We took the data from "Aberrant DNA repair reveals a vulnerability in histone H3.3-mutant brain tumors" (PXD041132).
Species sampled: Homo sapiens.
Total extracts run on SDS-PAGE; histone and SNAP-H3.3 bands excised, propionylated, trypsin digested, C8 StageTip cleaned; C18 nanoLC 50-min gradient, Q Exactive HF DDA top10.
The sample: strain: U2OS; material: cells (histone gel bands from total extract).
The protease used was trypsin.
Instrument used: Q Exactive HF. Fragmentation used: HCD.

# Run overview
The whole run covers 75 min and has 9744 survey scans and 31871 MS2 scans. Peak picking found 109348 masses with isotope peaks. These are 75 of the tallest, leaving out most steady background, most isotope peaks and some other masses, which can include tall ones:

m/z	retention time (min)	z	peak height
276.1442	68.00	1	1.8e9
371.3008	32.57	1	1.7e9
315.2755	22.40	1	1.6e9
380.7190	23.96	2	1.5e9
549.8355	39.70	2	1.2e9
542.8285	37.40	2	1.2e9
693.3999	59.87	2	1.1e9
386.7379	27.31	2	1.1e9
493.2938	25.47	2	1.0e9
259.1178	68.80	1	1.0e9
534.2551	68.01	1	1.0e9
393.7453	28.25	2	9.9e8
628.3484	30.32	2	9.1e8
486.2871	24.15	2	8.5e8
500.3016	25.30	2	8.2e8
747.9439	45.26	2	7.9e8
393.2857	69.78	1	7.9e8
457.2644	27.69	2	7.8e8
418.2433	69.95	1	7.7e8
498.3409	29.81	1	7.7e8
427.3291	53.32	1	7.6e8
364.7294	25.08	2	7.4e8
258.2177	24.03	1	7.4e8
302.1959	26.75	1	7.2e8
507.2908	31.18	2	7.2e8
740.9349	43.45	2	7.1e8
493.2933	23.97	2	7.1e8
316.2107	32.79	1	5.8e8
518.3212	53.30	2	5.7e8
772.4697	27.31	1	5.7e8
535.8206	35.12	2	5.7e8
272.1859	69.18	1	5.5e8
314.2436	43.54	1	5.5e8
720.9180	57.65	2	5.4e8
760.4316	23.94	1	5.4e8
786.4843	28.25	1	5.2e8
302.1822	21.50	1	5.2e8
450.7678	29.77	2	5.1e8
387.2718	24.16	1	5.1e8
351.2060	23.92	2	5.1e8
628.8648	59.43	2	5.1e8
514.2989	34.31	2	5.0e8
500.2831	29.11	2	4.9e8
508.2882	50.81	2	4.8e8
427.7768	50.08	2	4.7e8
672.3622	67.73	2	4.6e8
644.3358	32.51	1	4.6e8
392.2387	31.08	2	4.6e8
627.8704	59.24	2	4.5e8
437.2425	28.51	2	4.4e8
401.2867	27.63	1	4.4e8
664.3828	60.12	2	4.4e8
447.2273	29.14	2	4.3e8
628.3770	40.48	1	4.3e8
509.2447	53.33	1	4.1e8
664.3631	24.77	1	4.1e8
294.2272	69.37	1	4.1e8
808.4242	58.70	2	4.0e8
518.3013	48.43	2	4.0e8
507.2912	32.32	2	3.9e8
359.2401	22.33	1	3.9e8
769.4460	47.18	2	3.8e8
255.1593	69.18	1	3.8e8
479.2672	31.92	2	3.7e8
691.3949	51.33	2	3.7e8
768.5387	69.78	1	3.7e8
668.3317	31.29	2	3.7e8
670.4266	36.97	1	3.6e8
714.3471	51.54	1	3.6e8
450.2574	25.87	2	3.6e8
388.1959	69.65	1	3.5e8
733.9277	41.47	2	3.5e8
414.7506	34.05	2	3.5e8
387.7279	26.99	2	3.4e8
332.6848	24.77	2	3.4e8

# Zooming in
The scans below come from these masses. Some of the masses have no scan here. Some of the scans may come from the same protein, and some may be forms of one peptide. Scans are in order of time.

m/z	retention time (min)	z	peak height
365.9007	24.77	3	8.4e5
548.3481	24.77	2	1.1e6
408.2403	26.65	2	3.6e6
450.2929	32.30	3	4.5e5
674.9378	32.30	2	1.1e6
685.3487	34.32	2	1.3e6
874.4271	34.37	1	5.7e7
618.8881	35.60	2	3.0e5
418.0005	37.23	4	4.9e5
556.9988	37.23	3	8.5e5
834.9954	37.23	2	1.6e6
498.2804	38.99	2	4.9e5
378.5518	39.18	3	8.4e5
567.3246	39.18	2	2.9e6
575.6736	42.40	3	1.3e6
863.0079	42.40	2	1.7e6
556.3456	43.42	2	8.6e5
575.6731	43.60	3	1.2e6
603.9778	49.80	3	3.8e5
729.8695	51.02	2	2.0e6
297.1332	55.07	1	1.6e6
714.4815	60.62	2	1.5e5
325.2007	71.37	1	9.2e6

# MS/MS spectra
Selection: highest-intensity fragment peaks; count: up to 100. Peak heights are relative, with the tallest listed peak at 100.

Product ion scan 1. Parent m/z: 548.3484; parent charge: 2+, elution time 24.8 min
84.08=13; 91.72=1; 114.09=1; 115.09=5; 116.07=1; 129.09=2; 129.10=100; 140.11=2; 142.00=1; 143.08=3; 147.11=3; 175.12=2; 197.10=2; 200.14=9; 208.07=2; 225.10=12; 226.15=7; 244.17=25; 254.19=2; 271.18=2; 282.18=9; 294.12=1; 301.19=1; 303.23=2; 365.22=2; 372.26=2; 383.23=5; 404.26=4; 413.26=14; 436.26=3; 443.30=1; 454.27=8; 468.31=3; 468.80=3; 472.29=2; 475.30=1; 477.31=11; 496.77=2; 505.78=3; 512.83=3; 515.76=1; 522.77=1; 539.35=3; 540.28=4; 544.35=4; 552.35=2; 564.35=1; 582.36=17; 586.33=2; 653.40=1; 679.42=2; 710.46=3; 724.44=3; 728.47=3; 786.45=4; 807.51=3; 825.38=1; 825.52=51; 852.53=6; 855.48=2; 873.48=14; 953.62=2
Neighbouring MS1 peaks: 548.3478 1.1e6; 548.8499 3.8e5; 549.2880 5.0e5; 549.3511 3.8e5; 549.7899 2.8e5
Peak identities: 84.08 Imm-K-NH3; 115.09 a2; 129.10 y1-H2O; 143.08 b2; 147.11 y1; 226.15 y2-H2O; 244.17 y2; 271.18 b3; 301.19 TAK internal; 365.22 PK(prop)T-H2O internal; 372.26 y3; 383.23 PK(prop)T internal; 404.26 y7-H2O(2+); 413.26 y7(2+); 443.30 y4; 454.27 PK(prop)TA internal; 468.31 y8-H2O(2+); 468.80 y8-NH3(2+); 475.30 b9(2+); 477.31 y8(2+); 512.83 y9(2+); 539.35 p-H2O(2+); 544.35 y5; 552.35 b5; 582.36 PK(prop)TAK internal; 653.40 b6; 679.42 PK(prop)TAKP internal; 710.46 y6-H2O; 724.44 b7; 728.47 y6; 807.51 y7-H2O; 825.52 y7; 852.53 b8; 953.62 y8
Peptide: AAKPK(prop)TAKPK (90%)

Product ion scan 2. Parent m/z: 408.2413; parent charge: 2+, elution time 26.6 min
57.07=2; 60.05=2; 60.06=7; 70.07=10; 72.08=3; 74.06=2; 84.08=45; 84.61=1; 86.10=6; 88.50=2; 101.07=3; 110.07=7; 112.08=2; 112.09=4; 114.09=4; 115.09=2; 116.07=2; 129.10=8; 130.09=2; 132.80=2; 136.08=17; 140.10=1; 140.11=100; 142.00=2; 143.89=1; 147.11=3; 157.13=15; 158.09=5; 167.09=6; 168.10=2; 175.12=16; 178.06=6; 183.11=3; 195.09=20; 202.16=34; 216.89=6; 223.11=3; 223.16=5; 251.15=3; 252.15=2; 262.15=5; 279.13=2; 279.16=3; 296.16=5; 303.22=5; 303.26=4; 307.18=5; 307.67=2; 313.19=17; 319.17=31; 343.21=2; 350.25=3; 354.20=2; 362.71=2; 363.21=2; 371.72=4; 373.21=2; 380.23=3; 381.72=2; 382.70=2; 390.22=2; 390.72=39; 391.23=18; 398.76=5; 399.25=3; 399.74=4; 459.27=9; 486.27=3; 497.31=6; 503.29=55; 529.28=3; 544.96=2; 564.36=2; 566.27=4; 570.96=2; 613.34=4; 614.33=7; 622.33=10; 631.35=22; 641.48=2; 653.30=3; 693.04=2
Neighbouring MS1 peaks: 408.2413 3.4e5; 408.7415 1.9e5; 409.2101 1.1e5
Peak identities: 60.05 Imm-S; 86.10 Imm-L/I; 101.07 Imm-Q; 112.09 Imm-R-NH3; 157.13 a2; 158.09 y1-NH3; 175.12 y1; 252.15 y4(2+); 262.15 y2; 296.16 b3-NH3; 307.18 y5-H2O(2+); 313.19 b3; 486.27 y4-NH3; 503.29 y4; 613.34 y5-H2O; 614.33 y5-NH3; 631.35 y5
Peptide: LAQLQSR (50%) or K(prop)AGK(prop)GSR (15%) or (prop)-KAGK(prop)GSR (10%) or another sequence or form (25%)

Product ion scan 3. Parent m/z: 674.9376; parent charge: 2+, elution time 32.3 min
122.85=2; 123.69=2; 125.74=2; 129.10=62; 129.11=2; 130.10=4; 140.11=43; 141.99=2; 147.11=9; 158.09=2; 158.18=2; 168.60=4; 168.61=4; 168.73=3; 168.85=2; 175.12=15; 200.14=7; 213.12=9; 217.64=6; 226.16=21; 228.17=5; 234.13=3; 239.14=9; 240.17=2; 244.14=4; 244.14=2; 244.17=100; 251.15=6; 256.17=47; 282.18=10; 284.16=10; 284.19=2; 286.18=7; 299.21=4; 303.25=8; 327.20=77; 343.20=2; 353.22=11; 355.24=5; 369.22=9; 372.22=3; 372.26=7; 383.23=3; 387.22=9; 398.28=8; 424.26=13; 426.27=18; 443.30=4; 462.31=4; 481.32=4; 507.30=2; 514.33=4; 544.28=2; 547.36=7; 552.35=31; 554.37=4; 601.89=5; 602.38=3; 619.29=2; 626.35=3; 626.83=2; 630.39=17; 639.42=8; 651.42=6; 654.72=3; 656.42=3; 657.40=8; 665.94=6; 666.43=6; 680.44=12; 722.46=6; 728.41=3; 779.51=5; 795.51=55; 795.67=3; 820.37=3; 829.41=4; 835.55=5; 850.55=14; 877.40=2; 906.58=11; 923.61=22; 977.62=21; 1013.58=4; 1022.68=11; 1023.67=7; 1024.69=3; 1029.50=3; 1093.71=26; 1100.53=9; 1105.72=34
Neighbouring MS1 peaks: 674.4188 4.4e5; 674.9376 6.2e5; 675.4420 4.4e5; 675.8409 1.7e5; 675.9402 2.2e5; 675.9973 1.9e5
Peak identities: 129.10 y1-H2O; 147.11 y1; 200.14 AK internal; 226.16 y2-H2O; 228.17 a2; 239.14 b2-NH3; 244.17 y2; 256.17 b2; 282.18 PK(prop) internal; 299.21 a3; 327.20 b3; 353.22 PK(prop)A internal; 355.24 y3-NH3; 372.26 y3; 398.28 a4; 424.26 PK(prop)AA internal; 426.27 b4; 443.30 y4; 462.31 y8(2+); 481.32 KPK(prop)A internal; 514.33 y5; 547.36 y10(2+); 552.35 PK(prop)AAK internal; 554.37 b5; 601.89 b11(2+); 639.42 y11(2+); 651.42 b6; 665.94 p-H2O(2+); 666.43 p-NH3(2+); 795.51 y7; 835.55 b7; 906.58 b8; 923.61 y8; 977.62 b9; 1022.68 y9; 1093.71 y10; 1105.72 b10
Peptide: AK(prop)AVKPK(prop)AAKPK (90%)

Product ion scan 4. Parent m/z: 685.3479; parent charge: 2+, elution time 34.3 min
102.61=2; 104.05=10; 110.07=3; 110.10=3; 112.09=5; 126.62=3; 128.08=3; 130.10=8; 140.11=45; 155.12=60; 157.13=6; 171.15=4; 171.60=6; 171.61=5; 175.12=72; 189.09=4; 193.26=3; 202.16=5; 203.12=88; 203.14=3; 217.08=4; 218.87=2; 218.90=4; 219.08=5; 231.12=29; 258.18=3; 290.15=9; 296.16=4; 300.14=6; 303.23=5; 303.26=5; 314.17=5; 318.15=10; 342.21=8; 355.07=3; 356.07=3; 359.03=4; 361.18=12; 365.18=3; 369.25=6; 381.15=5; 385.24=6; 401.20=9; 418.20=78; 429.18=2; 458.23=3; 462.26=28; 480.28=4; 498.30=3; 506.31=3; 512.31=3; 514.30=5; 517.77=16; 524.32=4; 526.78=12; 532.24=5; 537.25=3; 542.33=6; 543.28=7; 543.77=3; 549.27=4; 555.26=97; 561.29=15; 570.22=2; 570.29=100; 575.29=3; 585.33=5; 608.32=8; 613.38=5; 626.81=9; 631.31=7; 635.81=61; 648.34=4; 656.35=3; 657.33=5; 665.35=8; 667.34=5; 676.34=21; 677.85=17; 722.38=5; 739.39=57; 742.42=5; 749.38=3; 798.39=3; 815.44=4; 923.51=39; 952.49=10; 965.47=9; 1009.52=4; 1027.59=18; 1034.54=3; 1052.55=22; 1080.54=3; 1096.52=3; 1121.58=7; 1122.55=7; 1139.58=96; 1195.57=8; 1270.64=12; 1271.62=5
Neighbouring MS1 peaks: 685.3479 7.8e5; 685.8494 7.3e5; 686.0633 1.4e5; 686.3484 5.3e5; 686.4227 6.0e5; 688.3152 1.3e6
Peak identities: 104.05 Imm-M; 110.07 Imm-H; 112.09 Imm-R-NH3; 175.12 y1; 189.09 SE-CO internal; 203.12 a2; 217.08 SE internal; 219.08 MS internal; 231.12 b2; 290.15 y2; 296.16 EK(prop)-H2O internal; 300.14 b3-H2O; 314.17 EK(prop) internal; 318.15 b3; 361.18 y3; 369.25 K(prop)K(prop) internal; 381.15 HGAD internal; 401.20 SEK(prop) internal; 418.20 y4; 429.18 b4-H2O; 462.26 y7(2+); 480.28 EK(prop)K(prop)-H2O internal; 498.30 EK(prop)K(prop) internal; 506.31 K(prop)K(prop)H internal; 517.77 y8-H2O(2+); 526.78 y8(2+); 532.24 MSEK(prop) internal; 537.25 y5-H2O; 555.26 y5; 561.29 y9-H2O(2+); 570.29 y9(2+); 585.33 SEK(prop)K(prop) internal; 626.81 y10-H2O(2+); 631.31 b5; 635.81 y10(2+); 676.34 p-H2O(2+); 739.39 y6; 815.44 b6; 923.51 y7; 952.49 b7; 1009.52 b8; 1034.54 y8-H2O; 1052.55 y8; 1080.54 b9; 1121.58 y9-H2O; 1122.55 y9-NH3; 1139.58 y9
Peptide: VMSEK(prop)K(prop)HGADR (90%)

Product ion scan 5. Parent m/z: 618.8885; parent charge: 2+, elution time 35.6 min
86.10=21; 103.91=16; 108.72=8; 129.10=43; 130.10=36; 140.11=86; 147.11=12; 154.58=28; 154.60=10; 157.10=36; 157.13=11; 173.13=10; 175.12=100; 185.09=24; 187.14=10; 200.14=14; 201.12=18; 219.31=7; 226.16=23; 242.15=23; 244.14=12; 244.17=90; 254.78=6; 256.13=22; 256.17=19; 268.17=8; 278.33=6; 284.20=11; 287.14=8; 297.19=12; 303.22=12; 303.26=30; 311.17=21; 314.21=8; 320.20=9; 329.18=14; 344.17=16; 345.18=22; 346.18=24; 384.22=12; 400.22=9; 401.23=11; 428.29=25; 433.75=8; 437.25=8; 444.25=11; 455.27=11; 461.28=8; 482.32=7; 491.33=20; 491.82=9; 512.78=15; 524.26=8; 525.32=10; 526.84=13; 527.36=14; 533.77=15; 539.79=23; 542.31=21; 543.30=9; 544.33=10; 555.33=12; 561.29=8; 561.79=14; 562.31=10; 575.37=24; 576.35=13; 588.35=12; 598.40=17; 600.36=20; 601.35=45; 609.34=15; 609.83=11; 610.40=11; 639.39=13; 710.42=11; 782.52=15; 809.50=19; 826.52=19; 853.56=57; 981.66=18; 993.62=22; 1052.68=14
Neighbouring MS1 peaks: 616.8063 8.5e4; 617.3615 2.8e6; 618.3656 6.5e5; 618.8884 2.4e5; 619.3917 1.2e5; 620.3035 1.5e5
Peak identities: 129.10 y1-H2O; 147.11 y1; 157.10 a2; 185.09 b2; 226.16 y2-H2O; 244.17 y2; 256.13 b3; 297.19 PAK internal; 320.20 b6(2+); 384.22 b4; 428.29 y3; 437.25 b5-H2O; 455.27 b5; 491.33 y8(2+); 526.84 y9(2+); 527.36 y4; 575.37 y10(2+); 598.40 y5; 639.39 b6; 710.42 b7; 782.52 y6; 809.50 b8; 853.56 y7; 981.66 y8; 993.62 b9; 1052.68 y9
Peptide: SPAKAK(prop)AVK(prop)PK (90%)

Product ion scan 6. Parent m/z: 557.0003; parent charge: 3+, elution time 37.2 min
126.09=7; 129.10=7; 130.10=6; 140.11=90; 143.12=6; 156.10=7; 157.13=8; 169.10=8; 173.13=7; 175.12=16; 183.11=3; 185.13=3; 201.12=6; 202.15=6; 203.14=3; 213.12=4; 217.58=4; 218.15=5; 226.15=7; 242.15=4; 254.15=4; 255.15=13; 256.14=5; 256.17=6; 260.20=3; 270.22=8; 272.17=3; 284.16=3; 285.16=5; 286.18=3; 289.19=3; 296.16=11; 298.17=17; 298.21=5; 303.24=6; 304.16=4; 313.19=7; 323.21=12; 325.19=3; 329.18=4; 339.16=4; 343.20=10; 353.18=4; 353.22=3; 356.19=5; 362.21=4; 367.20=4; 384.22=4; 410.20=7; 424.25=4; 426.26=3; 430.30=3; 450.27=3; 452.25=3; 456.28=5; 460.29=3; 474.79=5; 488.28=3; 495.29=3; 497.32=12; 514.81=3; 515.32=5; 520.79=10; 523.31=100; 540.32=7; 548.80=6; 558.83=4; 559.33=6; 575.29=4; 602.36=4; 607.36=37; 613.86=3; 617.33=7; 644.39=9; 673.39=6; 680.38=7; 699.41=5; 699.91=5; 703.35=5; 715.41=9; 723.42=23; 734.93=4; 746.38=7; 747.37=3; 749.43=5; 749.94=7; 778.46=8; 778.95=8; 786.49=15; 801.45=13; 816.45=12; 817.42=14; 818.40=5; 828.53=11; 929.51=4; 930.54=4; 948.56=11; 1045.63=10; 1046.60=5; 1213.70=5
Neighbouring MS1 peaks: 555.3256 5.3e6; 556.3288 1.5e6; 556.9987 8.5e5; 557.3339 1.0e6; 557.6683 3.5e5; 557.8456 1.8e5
Peak identities: 173.13 a2; 175.12 y1; 183.11 b2-H2O; 201.12 b2; 254.15 b3-H2O; 255.15 y2-NH3; 272.17 y2; 323.21 PPK internal; 325.19 SAK(prop)-H2O internal; 343.20 SAK(prop) internal; 353.22 AK(prop)P internal; 362.21 y6(2+); 424.25 AK(prop)PA internal; 426.26 y7(2+); 450.27 K(prop)PAP internal; 452.25 PKPE internal; 456.28 b4; 474.79 y8(2+); 497.32 y4; 514.81 y9-NH3(2+); 523.31 y9(2+); 558.83 y10(2+); 559.33 y10(2+) iso1; 607.36 y11(2+); 699.41 b13(2+); 699.91 b13(2+) iso1; 723.42 y6; 734.93 y13(2+); 778.46 y14(2+); 801.45 b8-NH3; 930.54 y8-H2O; 948.56 y8; 1045.63 y9; 1213.70 y11
Peptide: LSAK(prop)PAPPKPEPKPR (90%)

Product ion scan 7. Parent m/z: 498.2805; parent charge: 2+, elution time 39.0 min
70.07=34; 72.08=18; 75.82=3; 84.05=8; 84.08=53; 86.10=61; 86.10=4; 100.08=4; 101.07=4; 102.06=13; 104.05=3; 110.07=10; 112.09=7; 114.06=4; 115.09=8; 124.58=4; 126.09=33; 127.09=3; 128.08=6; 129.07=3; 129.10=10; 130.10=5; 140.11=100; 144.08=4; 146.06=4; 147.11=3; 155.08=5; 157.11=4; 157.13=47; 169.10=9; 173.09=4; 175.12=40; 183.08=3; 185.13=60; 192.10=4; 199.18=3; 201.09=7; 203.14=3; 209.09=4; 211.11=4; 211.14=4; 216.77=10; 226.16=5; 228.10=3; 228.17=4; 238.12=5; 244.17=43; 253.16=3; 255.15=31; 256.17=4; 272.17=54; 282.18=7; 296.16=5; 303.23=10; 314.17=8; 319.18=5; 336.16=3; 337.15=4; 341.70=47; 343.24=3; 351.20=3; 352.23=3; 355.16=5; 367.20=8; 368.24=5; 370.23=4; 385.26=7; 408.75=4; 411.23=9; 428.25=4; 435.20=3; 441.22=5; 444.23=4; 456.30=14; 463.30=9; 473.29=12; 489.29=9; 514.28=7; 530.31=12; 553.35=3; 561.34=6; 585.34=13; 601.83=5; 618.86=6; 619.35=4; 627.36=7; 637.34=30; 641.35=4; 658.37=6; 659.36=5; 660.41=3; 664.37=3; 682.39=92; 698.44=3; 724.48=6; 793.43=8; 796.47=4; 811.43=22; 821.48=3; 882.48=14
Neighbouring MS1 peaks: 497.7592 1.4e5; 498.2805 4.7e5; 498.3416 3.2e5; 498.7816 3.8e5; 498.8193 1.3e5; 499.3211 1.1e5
Peak identities: 70.07 Imm-P; 84.05 Imm-E-H2O; 86.10 Imm-L/I; 102.06 Imm-E; 112.09 Imm-R-NH3; 157.11 y1-H2O; 157.13 a2; 173.09 AE-CO internal; 175.12 y1; 183.08 AE-H2O internal; 185.13 b2; 201.09 AE internal; 255.15 y2-NH3; 272.17 y2; 282.18 K(prop)P internal; 296.16 b3-H2O; 314.17 b3; 341.70 y5(2+); 411.23 b4; 456.30 y3; 585.34 y4; 664.37 y5-H2O; 682.39 y5; 793.43 y6-H2O; 811.43 y6; 882.48 y7
Peptide: LAEPEK(prop)PR (90%)

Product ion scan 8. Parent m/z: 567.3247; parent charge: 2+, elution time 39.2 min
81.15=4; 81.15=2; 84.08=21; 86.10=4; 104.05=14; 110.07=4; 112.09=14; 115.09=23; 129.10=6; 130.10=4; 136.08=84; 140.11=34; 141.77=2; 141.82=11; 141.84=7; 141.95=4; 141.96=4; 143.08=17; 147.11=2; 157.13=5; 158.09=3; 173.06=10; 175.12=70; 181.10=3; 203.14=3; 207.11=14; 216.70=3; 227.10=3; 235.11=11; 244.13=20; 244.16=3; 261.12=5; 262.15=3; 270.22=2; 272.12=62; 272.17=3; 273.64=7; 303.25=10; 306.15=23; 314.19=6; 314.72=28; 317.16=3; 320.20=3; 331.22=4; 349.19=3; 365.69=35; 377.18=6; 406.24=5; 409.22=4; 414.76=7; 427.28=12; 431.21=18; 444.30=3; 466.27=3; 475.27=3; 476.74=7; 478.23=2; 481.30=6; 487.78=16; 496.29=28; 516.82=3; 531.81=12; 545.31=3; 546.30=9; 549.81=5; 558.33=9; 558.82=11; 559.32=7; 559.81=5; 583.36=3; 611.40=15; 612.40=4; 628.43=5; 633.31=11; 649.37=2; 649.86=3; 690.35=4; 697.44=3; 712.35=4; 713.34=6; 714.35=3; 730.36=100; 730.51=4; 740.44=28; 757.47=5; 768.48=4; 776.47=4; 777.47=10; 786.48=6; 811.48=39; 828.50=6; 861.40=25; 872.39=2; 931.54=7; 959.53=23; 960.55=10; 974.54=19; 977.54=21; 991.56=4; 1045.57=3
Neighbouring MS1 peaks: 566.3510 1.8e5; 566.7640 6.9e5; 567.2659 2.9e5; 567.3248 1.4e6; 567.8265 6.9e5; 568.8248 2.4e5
Peak identities: 86.10 Imm-L/I; 112.09 Imm-R-NH3; 115.09 a2; 136.08 Imm-Y; 143.08 b2; 158.09 y1-NH3; 175.12 y1; 207.11 AY-CO internal; 235.11 AY internal; 306.15 b3; 314.19 y2-NH3; 314.72 y4(2+); 331.22 y2; 349.19 a4; 377.18 b4; 406.24 y6-NH3(2+); 414.76 y6(2+); 427.28 y3-NH3; 444.30 y3; 487.78 y7-NH3(2+); 496.29 y7(2+); 531.81 y8(2+); 558.33 p-H2O(2+); 583.36 EK(prop)LR internal; 611.40 y4-NH3; 628.43 y4; 690.35 b6; 740.44 y5-NH3; 757.47 y5; 811.48 y6-NH3; 828.50 y6; 931.54 a8; 959.53 b8; 974.54 y7-NH3
Peptide: AAYAEK(prop)LRR (90%)

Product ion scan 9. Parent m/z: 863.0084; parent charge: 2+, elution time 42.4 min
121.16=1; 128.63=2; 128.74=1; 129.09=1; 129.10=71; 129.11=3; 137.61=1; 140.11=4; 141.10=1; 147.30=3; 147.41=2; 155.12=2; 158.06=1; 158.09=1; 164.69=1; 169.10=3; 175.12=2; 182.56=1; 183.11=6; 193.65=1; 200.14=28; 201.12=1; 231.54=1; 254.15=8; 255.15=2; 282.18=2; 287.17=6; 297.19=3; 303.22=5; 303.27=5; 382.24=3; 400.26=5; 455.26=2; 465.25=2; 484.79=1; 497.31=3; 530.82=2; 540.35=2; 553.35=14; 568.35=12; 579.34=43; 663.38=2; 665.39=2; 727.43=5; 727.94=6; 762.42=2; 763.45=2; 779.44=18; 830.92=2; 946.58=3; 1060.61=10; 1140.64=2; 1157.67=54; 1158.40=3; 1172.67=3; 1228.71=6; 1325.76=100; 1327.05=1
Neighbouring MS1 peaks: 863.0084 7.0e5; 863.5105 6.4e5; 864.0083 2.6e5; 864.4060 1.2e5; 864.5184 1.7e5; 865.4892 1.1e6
Compared with scan 6, this peptide measures about 56.02 Da heavier. Shared peaks include that scan's b2 and y1. Moved by the same mass, divided by the ion's charge: that scan's b13(2+) to 727.43, y4 to 553.35, y6 to 779.44.
Peak identities: 129.11 Imm-R; 141.10 PA-CO internal; 158.09 y1-NH3; 169.10 PA internal; 175.12 y1; 183.11 b2-H2O; 200.14 AK internal; 201.12 b2; 254.15 b3-H2O; 255.15 y2-NH3; 282.18 PK(prop) internal; 287.17 SAK internal; 297.19 AKP internal; 382.24 b4-H2O; 400.26 b4; 497.31 b5; 530.82 y8(2+); 540.35 a6; 553.35 y4; 568.35 b6; 579.34 y9(2+); 663.38 y11(2+); 665.39 b7; 727.43 b13(2+); 727.94 b13(2+) iso1; 762.42 y6-NH3; 779.44 y6; 946.58 b9; 1060.61 y8; 1140.64 y9-NH3; 1157.67 y9; 1172.67 b11; 1228.71 y10; 1325.76 y11
Peptide: LSAKPAPPK(prop)PEPK(prop)PR (90%)

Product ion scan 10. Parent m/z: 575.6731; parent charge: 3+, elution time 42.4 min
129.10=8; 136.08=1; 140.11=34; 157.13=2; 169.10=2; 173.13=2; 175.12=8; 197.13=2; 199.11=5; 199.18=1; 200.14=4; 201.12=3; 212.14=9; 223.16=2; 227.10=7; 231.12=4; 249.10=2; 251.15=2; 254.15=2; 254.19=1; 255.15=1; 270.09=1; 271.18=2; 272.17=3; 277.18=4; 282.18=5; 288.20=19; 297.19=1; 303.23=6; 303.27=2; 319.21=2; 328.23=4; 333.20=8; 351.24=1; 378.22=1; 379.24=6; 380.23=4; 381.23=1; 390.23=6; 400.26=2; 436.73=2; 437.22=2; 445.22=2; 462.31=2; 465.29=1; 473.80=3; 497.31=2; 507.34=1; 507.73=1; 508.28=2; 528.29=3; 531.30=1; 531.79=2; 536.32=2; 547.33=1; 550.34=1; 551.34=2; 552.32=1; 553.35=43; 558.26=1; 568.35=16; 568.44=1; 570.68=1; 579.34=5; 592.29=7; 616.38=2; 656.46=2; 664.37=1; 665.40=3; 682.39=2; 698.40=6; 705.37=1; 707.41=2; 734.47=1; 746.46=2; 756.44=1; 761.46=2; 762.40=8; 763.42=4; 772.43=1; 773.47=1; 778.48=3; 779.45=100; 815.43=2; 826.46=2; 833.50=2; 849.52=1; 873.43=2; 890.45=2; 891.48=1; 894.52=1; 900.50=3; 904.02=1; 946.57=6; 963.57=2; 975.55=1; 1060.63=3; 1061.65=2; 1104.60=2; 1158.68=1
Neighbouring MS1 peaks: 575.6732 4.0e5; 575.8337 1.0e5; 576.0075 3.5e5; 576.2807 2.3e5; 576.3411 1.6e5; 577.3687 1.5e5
Same neutral mass as scan 9, in a different charge state and at about the same time. Shared peaks include that scan's b6, b7, b9, y1, y4, y6, y8 and y9(2+).
Peak identities: 169.10 PA internal; 173.13 a2; 175.12 y1; 199.11 PE-CO internal; 200.14 AK internal; 201.12 b2; 227.10 PE internal; 254.15 b3-H2O; 254.19 PK(prop)-CO internal; 255.15 y2-NH3; 272.17 y2; 277.18 y4(2+); 282.18 PK(prop) internal; 297.19 AKP internal; 333.20 b7(2+); 379.24 PPK(prop) internal; 390.23 y6(2+); 400.26 b4; 473.80 b9(2+); 497.31 b5; 508.28 PK(prop)PE internal; 536.32 y4-NH3; 550.34 b6-H2O; 553.35 y4; 568.35 b6; 579.34 y9(2+); 664.37 y5-H2O; 665.40 b7; 682.39 y5; 779.45 y6; 946.57 b9; 963.57 y7; 1060.63 y8
Peptide: LSAKPAPPK(prop)PEPK(prop)PR (90%)

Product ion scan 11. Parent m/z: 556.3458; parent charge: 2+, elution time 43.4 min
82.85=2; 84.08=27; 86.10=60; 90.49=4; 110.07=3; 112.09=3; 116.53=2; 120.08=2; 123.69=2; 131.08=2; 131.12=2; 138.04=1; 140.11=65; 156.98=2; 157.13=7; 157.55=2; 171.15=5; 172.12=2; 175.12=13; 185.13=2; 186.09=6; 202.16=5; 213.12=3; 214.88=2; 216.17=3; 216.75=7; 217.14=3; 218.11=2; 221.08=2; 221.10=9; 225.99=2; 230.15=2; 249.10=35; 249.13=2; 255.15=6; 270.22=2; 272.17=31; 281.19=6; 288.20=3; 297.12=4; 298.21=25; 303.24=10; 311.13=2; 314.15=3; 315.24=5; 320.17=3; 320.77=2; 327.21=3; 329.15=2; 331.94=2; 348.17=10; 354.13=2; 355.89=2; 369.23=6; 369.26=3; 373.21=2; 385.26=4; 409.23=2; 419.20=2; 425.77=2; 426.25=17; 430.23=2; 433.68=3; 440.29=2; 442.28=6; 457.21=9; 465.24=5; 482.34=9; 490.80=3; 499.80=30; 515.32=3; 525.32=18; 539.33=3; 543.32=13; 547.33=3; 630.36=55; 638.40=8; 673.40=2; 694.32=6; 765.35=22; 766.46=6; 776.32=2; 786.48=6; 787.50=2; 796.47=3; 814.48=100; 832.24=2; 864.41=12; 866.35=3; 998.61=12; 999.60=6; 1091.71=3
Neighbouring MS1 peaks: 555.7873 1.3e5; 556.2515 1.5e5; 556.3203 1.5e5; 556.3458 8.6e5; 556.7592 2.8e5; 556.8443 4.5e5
Peak identities: 86.10 Imm-L/I; 112.09 Imm-R-NH3; 175.12 y1; 255.15 y2-NH3; 270.22 a2; 272.17 y2; 281.19 b2-NH3; 298.21 b2; 385.26 y3; 442.28 y4; 482.34 b3; 490.80 y8-H2O(2+); 499.80 y8(2+); 525.32 y5-H2O; 543.32 y5; 547.33 p-H2O(2+); 630.36 y6; 796.47 y7-H2O; 814.48 y7; 998.61 y8
Peptide: IK(prop)K(prop)STGIPR (90%)

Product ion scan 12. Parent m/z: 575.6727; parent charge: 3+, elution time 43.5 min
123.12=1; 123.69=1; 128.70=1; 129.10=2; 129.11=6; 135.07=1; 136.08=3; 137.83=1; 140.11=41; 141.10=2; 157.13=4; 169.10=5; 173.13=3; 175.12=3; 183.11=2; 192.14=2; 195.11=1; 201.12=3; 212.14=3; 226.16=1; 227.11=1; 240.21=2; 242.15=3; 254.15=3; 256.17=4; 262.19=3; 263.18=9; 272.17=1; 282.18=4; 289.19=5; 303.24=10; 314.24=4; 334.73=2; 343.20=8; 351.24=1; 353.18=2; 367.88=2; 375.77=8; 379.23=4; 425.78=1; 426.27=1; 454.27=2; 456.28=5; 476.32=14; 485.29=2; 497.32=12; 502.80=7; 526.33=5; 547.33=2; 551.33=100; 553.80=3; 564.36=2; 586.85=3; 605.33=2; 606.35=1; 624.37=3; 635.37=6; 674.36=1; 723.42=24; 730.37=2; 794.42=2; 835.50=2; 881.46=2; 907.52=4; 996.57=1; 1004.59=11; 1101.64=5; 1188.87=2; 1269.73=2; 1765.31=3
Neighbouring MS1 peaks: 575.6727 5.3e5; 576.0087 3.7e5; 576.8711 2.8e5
Peak identities: no assignments
Peptide: not identified

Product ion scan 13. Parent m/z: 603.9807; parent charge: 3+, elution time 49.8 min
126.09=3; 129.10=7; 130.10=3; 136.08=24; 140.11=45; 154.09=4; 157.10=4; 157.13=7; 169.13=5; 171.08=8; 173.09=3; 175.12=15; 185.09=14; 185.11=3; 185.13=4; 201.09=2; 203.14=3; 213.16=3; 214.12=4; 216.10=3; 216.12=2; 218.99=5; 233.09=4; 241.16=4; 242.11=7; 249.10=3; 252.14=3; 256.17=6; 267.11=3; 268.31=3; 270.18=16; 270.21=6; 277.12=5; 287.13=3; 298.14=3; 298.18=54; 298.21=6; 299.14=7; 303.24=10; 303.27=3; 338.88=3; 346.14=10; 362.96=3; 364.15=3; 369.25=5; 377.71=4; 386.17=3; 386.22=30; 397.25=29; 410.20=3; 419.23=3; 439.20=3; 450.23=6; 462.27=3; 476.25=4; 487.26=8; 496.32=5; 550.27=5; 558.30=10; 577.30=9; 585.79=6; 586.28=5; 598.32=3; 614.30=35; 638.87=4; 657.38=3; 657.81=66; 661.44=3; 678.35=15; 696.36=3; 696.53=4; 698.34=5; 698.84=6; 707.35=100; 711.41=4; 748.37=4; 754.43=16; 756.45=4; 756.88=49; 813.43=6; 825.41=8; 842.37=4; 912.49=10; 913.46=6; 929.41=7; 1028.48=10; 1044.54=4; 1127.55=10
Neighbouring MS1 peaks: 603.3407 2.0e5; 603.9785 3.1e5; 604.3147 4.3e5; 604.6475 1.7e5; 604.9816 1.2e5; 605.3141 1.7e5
Peak identities: 157.10 a2; 157.13 AL-CO internal; 173.09 AE-CO internal; 175.12 y1; 185.09 b2; 185.13 AL internal; 201.09 AE internal; 213.16 LV internal; 216.10 SGA internal; 270.18 a3; 298.18 b3; 369.25 a4; 386.17 AEQG internal; 386.22 y4; 397.25 b4; 450.23 y9(2+); 496.32 b5; 550.27 y11(2+); 585.79 y12(2+); 614.30 y13(2+); 657.81 y14(2+); 696.36 y7-H2O; 698.34 y15-H2O(2+); 698.84 y15-H2O(2+) iso1; 707.35 y15(2+); 711.41 b8; 748.37 y16-NH3(2+); 756.88 y16(2+); 813.43 y17(2+)
Peptide: (ac)-AALVVSGAAEQGGRDGPGR (99%)

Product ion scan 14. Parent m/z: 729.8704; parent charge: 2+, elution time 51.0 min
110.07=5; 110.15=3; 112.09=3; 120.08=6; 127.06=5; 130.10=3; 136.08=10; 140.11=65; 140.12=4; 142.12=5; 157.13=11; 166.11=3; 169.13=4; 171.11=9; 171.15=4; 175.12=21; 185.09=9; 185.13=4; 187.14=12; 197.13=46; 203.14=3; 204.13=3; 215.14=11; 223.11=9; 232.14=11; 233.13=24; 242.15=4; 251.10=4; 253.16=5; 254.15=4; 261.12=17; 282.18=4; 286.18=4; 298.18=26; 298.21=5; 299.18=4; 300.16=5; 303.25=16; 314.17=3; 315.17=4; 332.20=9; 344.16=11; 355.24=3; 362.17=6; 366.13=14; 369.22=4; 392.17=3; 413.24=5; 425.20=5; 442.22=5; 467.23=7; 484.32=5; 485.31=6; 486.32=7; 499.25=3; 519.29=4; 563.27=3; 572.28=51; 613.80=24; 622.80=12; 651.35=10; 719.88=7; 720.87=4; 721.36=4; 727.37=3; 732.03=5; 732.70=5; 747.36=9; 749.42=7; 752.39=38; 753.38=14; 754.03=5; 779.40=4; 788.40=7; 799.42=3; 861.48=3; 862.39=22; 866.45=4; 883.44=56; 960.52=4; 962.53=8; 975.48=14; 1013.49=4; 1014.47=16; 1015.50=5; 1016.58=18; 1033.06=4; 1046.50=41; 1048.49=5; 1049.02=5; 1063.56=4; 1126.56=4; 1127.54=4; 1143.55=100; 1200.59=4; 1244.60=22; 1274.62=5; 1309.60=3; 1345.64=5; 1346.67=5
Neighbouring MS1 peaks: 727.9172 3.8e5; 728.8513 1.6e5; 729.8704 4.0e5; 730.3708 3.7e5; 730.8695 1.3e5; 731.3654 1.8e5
Peak identities: 112.09 Imm-R-NH3; 136.08 Imm-Y; 175.12 y1; 187.14 a2; 197.13 b2-H2O; 215.14 b2; 233.13 PY-CO internal; 261.12 PY internal; 286.18 TK(prop) internal; 298.18 b3-H2O; 300.16 TTP internal; 344.16 TPY-H2O internal; 362.17 TPY internal; 392.17 PYM internal; 413.24 b4; 442.22 y6(2+); 467.23 y3; 572.28 y8(2+); 613.80 y9-H2O(2+); 622.80 y9(2+); 651.35 y4; 752.39 y5; 883.44 y6; 975.48 b8-NH3; 1046.50 y7; 1143.55 y8; 1244.60 y9; 1345.64 y10
Peptide: ITTPYMTK(prop)YER (90%)

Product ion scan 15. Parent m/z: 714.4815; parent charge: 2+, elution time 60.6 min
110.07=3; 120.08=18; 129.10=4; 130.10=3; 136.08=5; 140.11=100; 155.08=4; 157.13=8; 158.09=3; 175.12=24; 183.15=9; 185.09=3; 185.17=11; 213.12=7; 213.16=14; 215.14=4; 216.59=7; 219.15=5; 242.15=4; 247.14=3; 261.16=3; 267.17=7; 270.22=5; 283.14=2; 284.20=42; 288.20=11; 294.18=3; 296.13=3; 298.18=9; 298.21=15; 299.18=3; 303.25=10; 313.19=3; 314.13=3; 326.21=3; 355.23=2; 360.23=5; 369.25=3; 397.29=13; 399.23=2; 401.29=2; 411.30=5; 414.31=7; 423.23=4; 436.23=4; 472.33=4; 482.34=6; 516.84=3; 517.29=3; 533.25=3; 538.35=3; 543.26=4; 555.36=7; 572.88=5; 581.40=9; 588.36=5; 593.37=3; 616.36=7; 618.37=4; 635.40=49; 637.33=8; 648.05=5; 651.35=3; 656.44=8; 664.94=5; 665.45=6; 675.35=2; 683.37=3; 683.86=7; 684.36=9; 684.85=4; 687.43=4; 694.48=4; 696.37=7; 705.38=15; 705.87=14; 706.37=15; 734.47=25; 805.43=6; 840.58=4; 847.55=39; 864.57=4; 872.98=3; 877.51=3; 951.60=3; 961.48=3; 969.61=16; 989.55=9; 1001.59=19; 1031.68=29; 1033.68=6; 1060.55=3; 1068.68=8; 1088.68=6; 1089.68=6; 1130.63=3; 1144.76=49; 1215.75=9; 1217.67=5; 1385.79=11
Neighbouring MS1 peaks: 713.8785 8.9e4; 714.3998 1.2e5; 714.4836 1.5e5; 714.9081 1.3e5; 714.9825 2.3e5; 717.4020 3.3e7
Peak identities: 110.07 Imm-H; 158.09 y1-NH3; 175.12 y1; 267.17 b2-NH3; 284.20 b2; 288.20 y2; 397.29 b3; 401.29 y3; 411.30 LK(prop)I internal; 482.34 K(prop)LK(prop) internal; 538.35 y4; 572.88 y9(2+); 581.40 b4; 618.37 y5-NH3; 635.40 y5; 664.94 y10(2+); 665.45 y10(2+) iso1; 694.48 b5; 734.47 y6; 847.55 y7; 1031.68 y8; 1144.76 y9
Peptide: VK(prop)LK(prop)IVPHLLR (90%)

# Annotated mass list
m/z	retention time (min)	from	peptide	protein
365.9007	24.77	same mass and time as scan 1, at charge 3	AAKPK(prop)TAKPK	H1-4
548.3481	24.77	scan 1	AAKPK(prop)TAKPK	H1-4
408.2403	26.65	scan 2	LAQLQSR (uncertain)	-
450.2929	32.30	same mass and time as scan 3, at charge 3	AK(prop)AVKPK(prop)AAKPK	H1-4 (or a close relative)
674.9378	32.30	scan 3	AK(prop)AVKPK(prop)AAKPK	H1-4 (or a close relative)
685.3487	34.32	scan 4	VMSEK(prop)K(prop)HGADR	PPM1A
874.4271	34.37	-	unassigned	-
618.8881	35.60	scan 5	SPAKAK(prop)AVK(prop)PK	H1-4 (or a close relative)
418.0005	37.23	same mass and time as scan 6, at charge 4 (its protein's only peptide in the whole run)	LSAK(prop)PAPPKPEPKPR	HMGN3 (rests on one peptide)
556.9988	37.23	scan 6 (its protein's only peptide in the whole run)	LSAK(prop)PAPPKPEPKPR	HMGN3 (rests on one peptide)
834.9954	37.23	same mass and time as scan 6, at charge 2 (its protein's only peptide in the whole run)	LSAK(prop)PAPPKPEPKPR	HMGN3 (rests on one peptide)
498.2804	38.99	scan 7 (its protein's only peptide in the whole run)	LAEPEK(prop)PR	MKRN2 (rests on one peptide)
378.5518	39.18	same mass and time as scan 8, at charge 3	AAYAEK(prop)LRR	PGP
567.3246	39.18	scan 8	AAYAEK(prop)LRR	PGP
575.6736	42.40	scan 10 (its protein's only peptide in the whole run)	LSAKPAPPK(prop)PEPK(prop)PR	HMGN3 (rests on one peptide)
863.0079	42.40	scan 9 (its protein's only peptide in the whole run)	LSAKPAPPK(prop)PEPK(prop)PR	HMGN3 (rests on one peptide)
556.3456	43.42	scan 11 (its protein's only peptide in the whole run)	IK(prop)K(prop)STGIPR	RBBP6 (rests on one peptide)
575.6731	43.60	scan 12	unassigned	-
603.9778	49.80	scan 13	(ac)-AALVVSGAAEQGGRDGPGR	DPH1
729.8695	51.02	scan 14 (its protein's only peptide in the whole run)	ITTPYMTK(prop)YER	POLR2F (rests on one peptide)
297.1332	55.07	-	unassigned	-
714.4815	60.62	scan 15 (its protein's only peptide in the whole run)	VK(prop)LK(prop)IVPHLLR	ECPAS (rests on one peptide)
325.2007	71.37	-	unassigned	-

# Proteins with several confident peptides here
- Scans 1, 3 and 5: 3 peptides of Histone H1.4 (H1-4, P10412). These scans cover residues 187-207 of its 219 residues. 2 of the peptides could also come from a close relative.